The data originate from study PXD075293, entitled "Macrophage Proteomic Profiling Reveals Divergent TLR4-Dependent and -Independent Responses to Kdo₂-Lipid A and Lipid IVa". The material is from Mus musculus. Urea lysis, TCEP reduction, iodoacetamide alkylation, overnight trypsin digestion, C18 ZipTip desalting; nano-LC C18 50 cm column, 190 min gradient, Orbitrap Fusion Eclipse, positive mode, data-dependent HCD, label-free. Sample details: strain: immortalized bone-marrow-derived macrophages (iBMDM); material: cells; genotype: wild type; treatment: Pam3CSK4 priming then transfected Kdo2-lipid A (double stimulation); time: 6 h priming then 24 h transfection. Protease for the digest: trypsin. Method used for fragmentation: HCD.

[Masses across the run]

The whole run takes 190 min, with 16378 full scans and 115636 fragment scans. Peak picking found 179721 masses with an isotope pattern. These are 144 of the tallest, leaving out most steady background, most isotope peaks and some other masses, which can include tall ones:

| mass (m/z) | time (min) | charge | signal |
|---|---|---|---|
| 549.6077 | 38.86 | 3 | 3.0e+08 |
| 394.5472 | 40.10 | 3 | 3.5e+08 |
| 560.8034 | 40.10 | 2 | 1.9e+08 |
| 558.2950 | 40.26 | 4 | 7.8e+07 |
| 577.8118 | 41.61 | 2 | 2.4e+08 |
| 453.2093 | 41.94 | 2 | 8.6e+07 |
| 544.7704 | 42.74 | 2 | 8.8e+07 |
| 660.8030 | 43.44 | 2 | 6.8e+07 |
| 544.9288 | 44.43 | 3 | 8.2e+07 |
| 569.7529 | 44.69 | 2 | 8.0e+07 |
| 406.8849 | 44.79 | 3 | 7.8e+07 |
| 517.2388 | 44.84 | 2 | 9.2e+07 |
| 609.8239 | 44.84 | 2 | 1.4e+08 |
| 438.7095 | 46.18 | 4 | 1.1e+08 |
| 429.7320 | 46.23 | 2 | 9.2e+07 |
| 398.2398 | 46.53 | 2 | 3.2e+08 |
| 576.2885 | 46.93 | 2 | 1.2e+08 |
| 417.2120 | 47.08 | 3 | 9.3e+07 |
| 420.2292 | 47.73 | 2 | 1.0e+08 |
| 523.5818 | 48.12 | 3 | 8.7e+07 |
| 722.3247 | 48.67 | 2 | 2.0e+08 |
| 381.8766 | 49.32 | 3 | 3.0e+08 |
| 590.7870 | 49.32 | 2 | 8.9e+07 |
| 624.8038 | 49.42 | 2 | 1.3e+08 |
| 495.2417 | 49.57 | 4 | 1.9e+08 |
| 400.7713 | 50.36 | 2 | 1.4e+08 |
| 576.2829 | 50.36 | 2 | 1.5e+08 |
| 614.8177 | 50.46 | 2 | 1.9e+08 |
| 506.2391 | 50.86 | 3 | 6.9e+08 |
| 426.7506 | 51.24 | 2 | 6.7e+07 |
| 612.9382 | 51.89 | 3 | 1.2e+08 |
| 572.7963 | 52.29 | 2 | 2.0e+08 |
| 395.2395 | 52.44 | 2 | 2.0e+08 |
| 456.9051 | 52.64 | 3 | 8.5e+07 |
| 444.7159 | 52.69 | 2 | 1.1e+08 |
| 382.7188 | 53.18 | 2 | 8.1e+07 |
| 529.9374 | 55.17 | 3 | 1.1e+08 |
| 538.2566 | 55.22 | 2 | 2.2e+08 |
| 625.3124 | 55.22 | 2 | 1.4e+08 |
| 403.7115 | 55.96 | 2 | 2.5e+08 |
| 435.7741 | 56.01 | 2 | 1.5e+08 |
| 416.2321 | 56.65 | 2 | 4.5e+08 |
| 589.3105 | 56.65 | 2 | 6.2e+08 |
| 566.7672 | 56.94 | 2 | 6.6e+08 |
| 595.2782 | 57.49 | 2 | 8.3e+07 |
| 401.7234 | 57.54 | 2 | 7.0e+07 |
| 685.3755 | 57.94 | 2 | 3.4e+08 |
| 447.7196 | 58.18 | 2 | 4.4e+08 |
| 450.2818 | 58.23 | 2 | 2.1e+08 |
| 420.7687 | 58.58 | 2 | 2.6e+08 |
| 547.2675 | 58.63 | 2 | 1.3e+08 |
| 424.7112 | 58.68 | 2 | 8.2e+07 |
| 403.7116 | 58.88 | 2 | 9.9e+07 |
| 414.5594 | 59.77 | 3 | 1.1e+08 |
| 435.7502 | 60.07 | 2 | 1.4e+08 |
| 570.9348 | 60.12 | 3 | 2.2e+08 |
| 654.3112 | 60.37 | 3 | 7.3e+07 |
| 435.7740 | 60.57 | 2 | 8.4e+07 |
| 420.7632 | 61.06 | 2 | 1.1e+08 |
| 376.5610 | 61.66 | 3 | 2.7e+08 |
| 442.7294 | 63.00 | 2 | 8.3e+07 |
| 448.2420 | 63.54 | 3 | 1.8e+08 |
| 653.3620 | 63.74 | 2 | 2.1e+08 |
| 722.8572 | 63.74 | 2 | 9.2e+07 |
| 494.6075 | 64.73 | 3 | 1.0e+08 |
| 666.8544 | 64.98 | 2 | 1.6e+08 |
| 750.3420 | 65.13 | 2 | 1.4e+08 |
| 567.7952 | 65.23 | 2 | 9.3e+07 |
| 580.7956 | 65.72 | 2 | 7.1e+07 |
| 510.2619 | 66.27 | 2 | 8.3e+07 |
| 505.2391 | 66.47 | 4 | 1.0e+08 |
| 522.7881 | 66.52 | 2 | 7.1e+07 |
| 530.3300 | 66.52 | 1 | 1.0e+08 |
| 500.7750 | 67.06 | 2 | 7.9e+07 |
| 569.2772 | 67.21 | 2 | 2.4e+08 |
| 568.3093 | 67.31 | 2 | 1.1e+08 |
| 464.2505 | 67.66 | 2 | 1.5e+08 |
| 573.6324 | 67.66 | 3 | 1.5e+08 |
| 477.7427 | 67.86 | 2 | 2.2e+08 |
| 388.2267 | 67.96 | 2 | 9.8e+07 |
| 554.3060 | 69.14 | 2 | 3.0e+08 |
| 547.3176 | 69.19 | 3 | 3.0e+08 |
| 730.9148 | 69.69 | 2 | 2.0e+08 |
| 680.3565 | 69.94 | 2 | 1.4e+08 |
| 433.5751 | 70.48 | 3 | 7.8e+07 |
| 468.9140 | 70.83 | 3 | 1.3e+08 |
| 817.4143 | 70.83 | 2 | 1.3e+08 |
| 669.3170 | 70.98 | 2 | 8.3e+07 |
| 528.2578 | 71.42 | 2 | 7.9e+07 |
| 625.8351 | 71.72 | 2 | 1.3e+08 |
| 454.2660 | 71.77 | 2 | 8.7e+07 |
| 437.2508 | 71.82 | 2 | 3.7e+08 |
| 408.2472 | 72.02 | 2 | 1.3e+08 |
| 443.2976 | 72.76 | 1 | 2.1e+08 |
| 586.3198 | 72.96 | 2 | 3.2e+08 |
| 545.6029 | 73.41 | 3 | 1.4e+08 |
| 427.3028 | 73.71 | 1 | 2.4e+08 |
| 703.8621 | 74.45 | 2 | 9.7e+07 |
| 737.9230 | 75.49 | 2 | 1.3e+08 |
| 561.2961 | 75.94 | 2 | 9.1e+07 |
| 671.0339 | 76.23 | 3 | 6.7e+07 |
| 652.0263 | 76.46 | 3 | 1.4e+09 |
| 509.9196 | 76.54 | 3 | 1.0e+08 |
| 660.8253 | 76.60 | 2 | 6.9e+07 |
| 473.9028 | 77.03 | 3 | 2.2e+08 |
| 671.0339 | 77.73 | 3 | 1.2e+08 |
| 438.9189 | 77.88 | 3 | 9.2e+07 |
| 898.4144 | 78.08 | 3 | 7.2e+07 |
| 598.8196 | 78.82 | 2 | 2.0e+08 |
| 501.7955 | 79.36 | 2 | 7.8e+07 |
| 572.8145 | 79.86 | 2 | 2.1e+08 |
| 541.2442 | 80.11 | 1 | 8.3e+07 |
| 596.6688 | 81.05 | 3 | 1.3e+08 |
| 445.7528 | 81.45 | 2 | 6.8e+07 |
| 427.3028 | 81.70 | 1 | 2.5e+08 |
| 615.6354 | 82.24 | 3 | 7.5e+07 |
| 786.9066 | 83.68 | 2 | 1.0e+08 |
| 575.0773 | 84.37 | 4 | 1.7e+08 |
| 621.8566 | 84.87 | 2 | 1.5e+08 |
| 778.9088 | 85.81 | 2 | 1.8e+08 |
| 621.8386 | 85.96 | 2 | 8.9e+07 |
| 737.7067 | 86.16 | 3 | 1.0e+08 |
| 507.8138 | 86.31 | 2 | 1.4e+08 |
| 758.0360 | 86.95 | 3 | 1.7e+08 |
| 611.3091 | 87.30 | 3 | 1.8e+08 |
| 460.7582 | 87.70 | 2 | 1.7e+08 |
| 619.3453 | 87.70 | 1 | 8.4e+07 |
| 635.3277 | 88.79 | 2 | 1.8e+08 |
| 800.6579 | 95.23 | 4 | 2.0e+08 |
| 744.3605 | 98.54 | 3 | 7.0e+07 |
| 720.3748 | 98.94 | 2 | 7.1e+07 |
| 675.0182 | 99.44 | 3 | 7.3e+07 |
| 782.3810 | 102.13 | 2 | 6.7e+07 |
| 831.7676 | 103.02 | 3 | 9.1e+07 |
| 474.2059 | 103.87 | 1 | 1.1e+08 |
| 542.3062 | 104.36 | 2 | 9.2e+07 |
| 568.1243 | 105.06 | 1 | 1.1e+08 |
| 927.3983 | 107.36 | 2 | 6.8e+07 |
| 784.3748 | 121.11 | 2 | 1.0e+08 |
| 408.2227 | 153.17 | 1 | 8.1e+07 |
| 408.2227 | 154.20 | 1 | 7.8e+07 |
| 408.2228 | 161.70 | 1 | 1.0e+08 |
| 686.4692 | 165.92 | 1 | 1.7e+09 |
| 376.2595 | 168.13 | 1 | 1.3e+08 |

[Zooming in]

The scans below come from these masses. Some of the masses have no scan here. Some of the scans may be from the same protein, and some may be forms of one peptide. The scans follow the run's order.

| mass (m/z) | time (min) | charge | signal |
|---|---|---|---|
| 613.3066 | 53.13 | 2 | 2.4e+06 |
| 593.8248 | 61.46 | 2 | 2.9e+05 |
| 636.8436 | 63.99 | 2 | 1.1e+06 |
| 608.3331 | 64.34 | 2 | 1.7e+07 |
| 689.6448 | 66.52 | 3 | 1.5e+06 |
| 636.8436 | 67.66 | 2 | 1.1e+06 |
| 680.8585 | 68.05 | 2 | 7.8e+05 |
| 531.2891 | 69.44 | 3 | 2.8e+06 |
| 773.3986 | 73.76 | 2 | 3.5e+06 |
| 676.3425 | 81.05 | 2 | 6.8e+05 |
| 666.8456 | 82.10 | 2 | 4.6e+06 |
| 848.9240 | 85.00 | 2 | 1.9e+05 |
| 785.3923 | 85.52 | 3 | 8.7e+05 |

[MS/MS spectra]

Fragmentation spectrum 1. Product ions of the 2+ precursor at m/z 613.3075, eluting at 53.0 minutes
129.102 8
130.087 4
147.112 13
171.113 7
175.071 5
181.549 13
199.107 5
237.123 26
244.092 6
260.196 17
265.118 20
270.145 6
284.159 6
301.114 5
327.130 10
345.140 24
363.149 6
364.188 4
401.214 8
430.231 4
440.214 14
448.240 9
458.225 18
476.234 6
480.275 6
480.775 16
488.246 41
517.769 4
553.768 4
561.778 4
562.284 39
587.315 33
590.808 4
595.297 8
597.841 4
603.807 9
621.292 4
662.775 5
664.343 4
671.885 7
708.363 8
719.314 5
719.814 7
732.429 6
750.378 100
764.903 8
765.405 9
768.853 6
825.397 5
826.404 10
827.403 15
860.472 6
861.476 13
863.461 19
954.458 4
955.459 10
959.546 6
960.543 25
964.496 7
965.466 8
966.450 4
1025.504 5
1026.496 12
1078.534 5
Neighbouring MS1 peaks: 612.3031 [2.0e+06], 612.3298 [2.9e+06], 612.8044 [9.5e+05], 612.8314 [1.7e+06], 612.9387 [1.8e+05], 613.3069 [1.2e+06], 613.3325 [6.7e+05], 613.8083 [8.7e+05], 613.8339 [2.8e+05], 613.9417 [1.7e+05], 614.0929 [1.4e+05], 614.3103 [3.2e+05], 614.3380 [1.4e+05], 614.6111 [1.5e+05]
Possible peptides:
  SSSTIYVSPER | high
Explained peaks: 175.071 b(2), 244.092 b(3)-H2O, 284.159 internal VSP, 345.140 b(4)-H2O, 363.149 b(4), 401.214 y(3), 448.240 a(5), 458.225 b(5)-H2O, 476.234 b(5), 488.246 y(4), 587.315 y(5), 621.292 b(6)-H2O, 750.378 y(6), 825.397 b(8), 863.461 y(7)

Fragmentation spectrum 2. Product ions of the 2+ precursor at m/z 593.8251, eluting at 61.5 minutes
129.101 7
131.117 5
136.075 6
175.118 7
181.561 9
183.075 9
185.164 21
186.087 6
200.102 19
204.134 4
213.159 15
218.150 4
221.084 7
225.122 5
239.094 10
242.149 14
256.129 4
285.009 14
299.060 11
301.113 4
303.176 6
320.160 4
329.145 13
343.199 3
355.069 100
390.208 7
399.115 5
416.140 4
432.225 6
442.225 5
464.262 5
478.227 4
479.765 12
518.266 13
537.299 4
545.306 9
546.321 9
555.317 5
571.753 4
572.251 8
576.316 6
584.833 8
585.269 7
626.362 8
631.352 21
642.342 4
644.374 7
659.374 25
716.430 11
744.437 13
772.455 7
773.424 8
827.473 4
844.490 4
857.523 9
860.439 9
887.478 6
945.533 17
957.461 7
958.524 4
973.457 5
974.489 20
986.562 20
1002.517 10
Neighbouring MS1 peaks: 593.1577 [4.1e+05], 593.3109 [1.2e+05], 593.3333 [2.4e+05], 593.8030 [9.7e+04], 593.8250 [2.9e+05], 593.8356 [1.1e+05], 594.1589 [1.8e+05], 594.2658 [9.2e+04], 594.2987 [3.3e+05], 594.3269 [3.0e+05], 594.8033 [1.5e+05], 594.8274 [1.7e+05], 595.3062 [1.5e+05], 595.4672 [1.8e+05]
Possible peptides:
  VLNSEVLEQR | high
Explained peaks: 175.118 y(1), 185.164 a(2), 213.159 b(2), 303.176 y(2), 432.225 y(3), 545.306 y(4), 626.362 y(5)-H2O, 642.342 b(6), 644.374 y(5), 773.424 y(6), 860.439 y(7), 957.461 y(8)-NH3, 974.489 y(8)

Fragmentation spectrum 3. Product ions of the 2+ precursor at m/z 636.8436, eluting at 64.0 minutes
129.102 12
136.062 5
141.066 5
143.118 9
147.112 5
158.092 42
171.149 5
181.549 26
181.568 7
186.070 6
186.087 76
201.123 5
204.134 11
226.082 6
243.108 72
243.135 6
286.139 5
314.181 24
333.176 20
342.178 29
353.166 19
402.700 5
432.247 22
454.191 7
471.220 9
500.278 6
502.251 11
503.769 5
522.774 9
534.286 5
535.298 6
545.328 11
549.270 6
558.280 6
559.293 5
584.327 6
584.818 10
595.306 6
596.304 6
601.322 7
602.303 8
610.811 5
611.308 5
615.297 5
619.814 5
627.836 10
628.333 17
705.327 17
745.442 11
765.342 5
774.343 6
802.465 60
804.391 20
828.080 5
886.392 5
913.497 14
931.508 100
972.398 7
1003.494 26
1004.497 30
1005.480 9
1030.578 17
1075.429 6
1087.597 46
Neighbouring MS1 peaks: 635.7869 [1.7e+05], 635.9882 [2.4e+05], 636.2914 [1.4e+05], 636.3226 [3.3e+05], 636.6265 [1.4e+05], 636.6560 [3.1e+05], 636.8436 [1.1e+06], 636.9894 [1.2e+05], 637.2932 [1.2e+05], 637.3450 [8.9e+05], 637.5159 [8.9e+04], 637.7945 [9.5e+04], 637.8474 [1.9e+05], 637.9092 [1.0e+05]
Possible peptides:
  NAGVEGSLIVE[+57.0215]K | medium
Explained peaks: 129.102 y(1)-H2O, 147.112 y(1), 158.092 a(2), 186.087 b(2), 201.123 internal SL, 226.082 b(3)-NH3, 243.108 b(3), 286.139 internal VE[+57.0215], 314.181 a(4), 333.176 y(2), 342.178 b(4), 432.247 y(3), 454.191 b(5)-NH3, 471.220 b(5), 535.298 y(10)-H2O++, 545.328 y(4), 627.836 precursor-H2O++, 628.333 precursor-NH3++, 745.442 y(6), 802.465 y(7), 913.497 y(8)-H2O, 931.508 y(8), 1030.578 y(9), 1087.597 y(10)

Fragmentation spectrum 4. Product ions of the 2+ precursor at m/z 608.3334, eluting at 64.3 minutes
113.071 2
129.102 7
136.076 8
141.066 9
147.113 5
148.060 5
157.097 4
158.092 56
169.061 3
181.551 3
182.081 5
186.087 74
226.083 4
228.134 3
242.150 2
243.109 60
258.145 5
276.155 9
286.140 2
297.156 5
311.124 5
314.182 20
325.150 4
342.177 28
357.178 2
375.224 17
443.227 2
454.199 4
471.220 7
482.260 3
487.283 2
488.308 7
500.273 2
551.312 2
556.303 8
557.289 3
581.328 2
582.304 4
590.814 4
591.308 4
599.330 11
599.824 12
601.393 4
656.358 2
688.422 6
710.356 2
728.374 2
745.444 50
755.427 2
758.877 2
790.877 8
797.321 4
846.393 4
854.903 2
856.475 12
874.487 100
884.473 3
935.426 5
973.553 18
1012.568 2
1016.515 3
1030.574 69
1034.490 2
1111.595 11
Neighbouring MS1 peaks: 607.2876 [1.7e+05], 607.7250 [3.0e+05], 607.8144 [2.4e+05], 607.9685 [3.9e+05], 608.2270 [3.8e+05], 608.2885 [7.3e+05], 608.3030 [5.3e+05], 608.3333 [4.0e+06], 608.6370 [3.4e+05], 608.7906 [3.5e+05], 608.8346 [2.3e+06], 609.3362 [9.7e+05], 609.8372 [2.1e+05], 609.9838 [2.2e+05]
Possible peptides:
  NAGVEGSLIVEK | high
Explained peaks: 129.102 y(1)-H2O, 147.113 y(1), 157.097 internal GV, 158.092 a(2), 169.061 b(2)-NH3, 186.087 b(2), 226.083 b(3)-NH3, 228.134 internal AGV, 243.109 b(3), 258.145 y(2)-H2O, 276.155 y(2), 286.140 internal GVE, 314.182 a(4), 325.150 b(4)-NH3, 342.177 b(4), 357.178 internal AGVE, 375.224 y(3), 443.227 a(5), 471.220 b(5), 487.283 y(9)++, 488.308 y(4), 551.312 y(11)++, 599.330 precursor-H2O++, 599.824 precursor-NH3++, 601.393 y(5), 688.422 y(6), 745.444 y(7), 856.475 y(8)-H2O, 874.487 y(8), 973.553 y(9), 1012.568 y(10)-H2O, 1030.574 y(10)

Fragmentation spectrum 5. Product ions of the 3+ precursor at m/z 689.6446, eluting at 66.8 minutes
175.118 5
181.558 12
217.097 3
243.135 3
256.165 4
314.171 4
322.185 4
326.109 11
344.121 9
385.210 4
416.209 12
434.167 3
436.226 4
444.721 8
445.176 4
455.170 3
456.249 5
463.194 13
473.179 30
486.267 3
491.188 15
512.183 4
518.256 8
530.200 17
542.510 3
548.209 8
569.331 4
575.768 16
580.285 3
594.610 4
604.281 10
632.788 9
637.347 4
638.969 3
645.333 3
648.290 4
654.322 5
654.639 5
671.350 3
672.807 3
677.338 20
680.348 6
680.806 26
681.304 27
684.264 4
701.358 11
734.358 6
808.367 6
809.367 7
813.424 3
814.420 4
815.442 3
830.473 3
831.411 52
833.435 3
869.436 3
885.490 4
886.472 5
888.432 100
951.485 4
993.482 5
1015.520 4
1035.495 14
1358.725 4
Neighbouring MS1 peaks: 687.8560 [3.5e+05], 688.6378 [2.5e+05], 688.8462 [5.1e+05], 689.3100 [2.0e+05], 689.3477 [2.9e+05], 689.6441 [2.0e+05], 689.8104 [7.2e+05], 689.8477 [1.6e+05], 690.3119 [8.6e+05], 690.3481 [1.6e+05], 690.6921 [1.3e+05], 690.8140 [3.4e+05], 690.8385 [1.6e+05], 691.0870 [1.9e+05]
Possible peptides: not identified

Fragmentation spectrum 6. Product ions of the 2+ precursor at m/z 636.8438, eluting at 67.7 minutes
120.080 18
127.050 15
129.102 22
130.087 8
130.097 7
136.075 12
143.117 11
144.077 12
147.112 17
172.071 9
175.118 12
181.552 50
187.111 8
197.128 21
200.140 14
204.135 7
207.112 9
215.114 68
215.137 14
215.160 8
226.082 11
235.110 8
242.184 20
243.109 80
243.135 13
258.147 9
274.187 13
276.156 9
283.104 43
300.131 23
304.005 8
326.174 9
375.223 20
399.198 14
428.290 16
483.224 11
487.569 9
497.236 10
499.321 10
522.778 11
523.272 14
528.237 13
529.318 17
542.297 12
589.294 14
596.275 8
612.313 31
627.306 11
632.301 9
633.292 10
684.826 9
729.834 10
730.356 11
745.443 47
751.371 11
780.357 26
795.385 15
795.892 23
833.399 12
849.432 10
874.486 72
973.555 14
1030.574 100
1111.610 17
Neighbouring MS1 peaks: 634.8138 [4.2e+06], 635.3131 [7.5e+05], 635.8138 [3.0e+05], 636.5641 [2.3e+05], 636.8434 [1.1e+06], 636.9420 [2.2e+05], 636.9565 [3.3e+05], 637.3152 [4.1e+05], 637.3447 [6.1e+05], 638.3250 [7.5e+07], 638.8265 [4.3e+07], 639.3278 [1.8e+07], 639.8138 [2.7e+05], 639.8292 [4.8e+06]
Compared with scan 4, the neutral mass is about 57.02 Da heavier. Recurring here: scan 4's y(1), y(2), y(3), y(7), y(8), y(9) and y(10). Moved by the same mass: that scan's b(2) to 243.109, b(3) to 300.131, b(4) to 399.198, b(5) to 528.237.
Possible peptides:
  [+57.0215]-NAGVEGSLIVEK | medium
Explained peaks: 129.102 y(1)-H2O, 130.087 y(1)-NH3, 144.077 a(1), 147.112 y(1), 172.071 b(1), 215.114 a(2), 226.082 b(2)-NH3, 243.109 b(2), 258.147 y(2)-H2O, 276.156 y(2), 283.104 b(3)-NH3, 300.131 b(3), 375.223 y(3), 399.198 b(4), 528.237 b(5), 745.443 y(7), 874.486 y(8), 973.555 y(9), 1030.574 y(10)

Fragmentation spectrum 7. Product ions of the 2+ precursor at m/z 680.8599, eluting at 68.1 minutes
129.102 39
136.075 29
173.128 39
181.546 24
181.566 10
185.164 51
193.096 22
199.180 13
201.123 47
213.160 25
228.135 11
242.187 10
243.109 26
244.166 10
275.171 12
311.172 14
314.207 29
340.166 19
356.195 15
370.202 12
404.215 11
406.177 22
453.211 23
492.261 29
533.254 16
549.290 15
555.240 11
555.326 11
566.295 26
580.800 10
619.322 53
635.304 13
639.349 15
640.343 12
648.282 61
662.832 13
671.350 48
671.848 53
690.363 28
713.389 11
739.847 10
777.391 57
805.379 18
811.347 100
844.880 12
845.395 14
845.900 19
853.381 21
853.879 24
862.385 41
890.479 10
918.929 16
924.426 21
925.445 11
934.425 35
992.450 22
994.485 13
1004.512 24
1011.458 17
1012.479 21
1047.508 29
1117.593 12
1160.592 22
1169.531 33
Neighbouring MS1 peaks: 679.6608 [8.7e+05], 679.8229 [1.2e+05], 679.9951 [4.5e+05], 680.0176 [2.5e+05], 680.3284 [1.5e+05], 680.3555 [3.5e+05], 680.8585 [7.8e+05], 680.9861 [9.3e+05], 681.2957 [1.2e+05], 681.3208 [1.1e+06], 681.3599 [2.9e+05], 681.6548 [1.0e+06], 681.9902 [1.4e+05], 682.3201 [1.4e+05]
Possible peptides:
  TVIIEQSW[+15.9949]GSPK | very low
  TVIIEQSWGSP[+15.9949]K | very low
The site of the modification is ambiguous.
Explained peaks (best match): 129.102 y(1)-H2O, 173.128 a(2), 201.123 b(2), 244.166 y(2), 314.207 b(3), 580.800 y(10)++, 671.848 precursor-H2O++, 805.379 y(7), 934.425 y(8), 1047.508 y(9), 1160.592 y(10)

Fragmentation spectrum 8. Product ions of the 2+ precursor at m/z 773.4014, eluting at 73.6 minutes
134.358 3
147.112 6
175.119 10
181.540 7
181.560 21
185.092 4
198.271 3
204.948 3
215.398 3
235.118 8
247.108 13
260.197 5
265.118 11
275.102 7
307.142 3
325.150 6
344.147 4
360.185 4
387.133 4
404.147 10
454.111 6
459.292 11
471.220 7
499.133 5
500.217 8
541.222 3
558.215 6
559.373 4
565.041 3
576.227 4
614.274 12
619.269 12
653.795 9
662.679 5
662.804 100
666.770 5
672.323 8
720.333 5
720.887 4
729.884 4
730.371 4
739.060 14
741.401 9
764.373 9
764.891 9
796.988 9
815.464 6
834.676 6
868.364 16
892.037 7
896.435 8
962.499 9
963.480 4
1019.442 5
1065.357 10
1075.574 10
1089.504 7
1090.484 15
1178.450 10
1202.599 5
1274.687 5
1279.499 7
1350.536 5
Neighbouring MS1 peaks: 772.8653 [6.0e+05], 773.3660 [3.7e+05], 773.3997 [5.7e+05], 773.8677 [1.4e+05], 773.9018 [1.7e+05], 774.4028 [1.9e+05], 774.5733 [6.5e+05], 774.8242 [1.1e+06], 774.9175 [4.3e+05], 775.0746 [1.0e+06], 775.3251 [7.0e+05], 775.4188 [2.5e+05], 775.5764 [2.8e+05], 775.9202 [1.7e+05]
Possible peptides:
  SPSAQLM[+15.9949]EQVAQLK | high
Explained peaks: 147.112 y(1), 185.092 b(2), 260.197 y(2), 325.150 b(4)-H2O, 459.292 y(4), 471.220 b(5), 729.884 y(13)++, 741.401 precursor-CH4SO++, 764.891 precursor-NH3++, 815.464 y(7), 962.499 y(8), 1075.574 y(9), 1274.687 y(11)

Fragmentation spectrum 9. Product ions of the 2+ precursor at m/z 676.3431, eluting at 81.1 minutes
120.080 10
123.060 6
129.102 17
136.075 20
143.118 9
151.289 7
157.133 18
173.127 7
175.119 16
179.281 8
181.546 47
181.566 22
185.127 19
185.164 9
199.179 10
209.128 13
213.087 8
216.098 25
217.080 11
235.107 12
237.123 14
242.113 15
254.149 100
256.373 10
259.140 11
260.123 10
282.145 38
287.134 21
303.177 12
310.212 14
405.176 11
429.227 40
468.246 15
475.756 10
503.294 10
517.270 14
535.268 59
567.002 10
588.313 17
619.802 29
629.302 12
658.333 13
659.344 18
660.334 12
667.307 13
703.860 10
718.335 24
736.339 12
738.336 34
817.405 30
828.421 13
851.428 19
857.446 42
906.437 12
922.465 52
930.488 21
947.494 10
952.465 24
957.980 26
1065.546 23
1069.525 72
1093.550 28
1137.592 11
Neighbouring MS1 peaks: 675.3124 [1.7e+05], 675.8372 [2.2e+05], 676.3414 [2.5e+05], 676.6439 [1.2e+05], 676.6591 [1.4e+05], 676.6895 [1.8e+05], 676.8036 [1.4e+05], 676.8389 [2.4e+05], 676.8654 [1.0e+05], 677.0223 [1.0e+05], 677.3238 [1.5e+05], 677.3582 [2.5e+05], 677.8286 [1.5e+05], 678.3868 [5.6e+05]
Possible peptides:
  NTALTLAC[+57.0215]FQGR | high
Explained peaks: 120.080 imm F, 175.119 y(1), 216.098 b(2), 259.140 a(3), 287.134 b(3), 667.307 y(5), 738.336 y(6), 851.428 y(7), 952.465 y(8), 1065.546 y(9)

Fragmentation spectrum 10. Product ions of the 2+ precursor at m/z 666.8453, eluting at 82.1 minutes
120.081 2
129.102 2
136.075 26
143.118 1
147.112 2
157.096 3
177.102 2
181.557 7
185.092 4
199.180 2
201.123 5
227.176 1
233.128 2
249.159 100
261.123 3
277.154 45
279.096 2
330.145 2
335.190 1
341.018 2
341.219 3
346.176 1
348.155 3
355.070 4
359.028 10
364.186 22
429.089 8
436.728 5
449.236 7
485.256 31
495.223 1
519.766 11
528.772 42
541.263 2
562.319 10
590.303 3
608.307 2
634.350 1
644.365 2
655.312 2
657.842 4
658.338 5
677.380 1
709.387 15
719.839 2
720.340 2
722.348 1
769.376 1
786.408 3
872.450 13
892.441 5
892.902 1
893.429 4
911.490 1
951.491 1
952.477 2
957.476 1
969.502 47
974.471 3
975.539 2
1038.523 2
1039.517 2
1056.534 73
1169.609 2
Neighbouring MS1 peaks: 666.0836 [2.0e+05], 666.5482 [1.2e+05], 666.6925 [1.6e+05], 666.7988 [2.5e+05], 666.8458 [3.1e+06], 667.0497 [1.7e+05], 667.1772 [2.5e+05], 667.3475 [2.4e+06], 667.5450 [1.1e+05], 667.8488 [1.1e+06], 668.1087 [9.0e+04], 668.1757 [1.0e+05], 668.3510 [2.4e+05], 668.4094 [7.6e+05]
Possible peptides:
  YISPYFINTSK | high
Explained peaks: 120.081 imm F, 129.102 y(1)-H2O, 136.075 imm Y, 147.112 y(1), 157.096 internal SP-CO, 185.092 internal SP, 201.123 internal IS, 233.128 internal PY-CO, 249.159 a(2), 261.123 internal PY, 277.154 b(2), 330.145 internal SPY-H2O, 335.190 y(3), 346.176 b(3)-H2O, 348.155 internal SPY, 364.186 b(3), 436.728 y(7)++, 449.236 y(4), 485.256 y(8)++, 495.223 internal SPYF, 519.766 y(9)-H2O++, 528.772 y(9)++, 562.319 y(5), 657.842 precursor-H2O++, 658.338 precursor-NH3++, 709.387 y(6), 872.450 y(7), 951.491 y(8)-H2O, 952.477 y(8)-NH3, 969.502 y(8), 1038.523 y(9)-H2O, 1039.517 y(9)-NH3, 1056.534 y(9), 1169.609 y(10)

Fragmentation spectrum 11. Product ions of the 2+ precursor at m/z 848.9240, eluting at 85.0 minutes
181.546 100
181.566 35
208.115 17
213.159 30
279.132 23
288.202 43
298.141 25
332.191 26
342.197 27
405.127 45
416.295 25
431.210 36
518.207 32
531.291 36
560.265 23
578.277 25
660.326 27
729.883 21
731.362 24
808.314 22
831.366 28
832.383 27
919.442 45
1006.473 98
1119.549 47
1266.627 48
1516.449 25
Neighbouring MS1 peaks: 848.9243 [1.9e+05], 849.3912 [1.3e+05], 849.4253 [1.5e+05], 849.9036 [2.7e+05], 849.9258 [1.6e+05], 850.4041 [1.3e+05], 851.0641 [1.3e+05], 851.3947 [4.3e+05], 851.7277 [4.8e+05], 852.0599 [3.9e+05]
Possible peptides:
  TSEIFLSSTAEGADLR | high
Explained peaks: 288.202 y(2), 431.210 b(4), 531.291 y(5), 560.265 b(5)-H2O, 578.277 b(5), 660.326 y(6), 731.362 y(7), 919.442 y(9), 1006.473 y(10), 1119.549 y(11), 1266.627 y(12)

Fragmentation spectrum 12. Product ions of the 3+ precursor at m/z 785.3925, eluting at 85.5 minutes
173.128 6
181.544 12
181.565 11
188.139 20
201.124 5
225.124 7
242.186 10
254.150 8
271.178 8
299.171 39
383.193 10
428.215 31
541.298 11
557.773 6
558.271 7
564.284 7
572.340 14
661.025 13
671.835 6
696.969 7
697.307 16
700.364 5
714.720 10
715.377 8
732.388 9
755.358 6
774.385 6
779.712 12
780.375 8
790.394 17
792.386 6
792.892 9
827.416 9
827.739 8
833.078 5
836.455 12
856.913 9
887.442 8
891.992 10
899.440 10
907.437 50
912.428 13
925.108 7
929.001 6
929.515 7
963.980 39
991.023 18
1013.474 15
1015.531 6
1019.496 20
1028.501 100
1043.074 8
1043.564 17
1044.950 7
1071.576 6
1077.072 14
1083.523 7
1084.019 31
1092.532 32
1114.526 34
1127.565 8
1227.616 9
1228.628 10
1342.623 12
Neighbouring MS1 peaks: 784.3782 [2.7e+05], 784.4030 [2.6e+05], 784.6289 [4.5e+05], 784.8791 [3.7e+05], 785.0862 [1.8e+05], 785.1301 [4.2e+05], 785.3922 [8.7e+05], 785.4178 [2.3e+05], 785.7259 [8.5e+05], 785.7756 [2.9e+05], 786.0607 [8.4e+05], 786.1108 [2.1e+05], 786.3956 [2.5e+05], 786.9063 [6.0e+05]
Possible peptides:
  [+57.0215]-IQEITEQLDITTSEYEKEK | medium
Explained peaks: 271.178 a(2), 299.171 b(2), 428.215 b(3), 541.298 b(4), 557.773 y(9)++, 558.271 y(9)++ isotope, 779.712 precursor-NH3+++, 792.386 y(13)++, 792.892 y(13)++ isotope, 856.913 y(14)++, 899.440 b(7), 907.437 y(15)++, 912.428 y(7), 963.980 y(16)++, 1013.474 y(8), 1019.496 y(17)-H2O++, 1028.501 y(17)++, 1083.523 y(18)-H2O++, 1084.019 y(18)-NH3++, 1092.532 y(18)++, 1114.526 y(9), 1127.565 b(9), 1227.616 y(10), 1228.628 y(10) isotope, 1342.623 y(11)

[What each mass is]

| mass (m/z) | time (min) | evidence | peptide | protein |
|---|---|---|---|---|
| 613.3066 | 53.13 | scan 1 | SSSTIYVSPER | Mlkl |
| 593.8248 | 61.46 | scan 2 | VLNSEVLEQR | Shtn1 |
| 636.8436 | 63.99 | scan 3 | NAGVEGSLIVE[+57.0215]K (uncertain) | Hspd1, if the peptide is right |
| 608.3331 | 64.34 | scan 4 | NAGVEGSLIVEK | Hspd1 |
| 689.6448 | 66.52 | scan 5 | not assigned | - |
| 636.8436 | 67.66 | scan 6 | [+57.0215]-NAGVEGSLIVEK (uncertain) | Hspd1, if the peptide is right |
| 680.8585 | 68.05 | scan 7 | TVIIEQSW[+15.9949]GSPK (only a guess) | Hspd1, if the peptide is right |
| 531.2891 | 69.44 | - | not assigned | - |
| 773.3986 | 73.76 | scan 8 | SPSAQLM[+15.9949]EQVAQLK | Dctn1 |
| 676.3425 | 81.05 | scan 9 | NTALTLAC[+57.0215]FQGR | Ankrd17 |
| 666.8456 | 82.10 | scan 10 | YISPYFINTSK | Hspd1 |
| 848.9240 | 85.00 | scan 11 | TSEIFLSSTAEGADLR | a variant or close relative of Ankrd17 |
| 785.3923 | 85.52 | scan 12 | [+57.0215]-IQEITEQLDITTSEYEKEK (uncertain) | Hspd1, if the peptide is right |

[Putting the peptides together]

- Scans 4 and 10: 2 peptides of 60 kDa heat shock protein, mitochondrial (Hspd1, P63038). These scans cover residues 223-233 and 482-493 of its 573 residues. Scans 3, 6, 7 and 12 may belong here too.
- Scans 9 and 11: 2 peptides of Ankyrin repeat domain-containing protein 17 (Ankrd17, Q99NH0) or of its close relatives.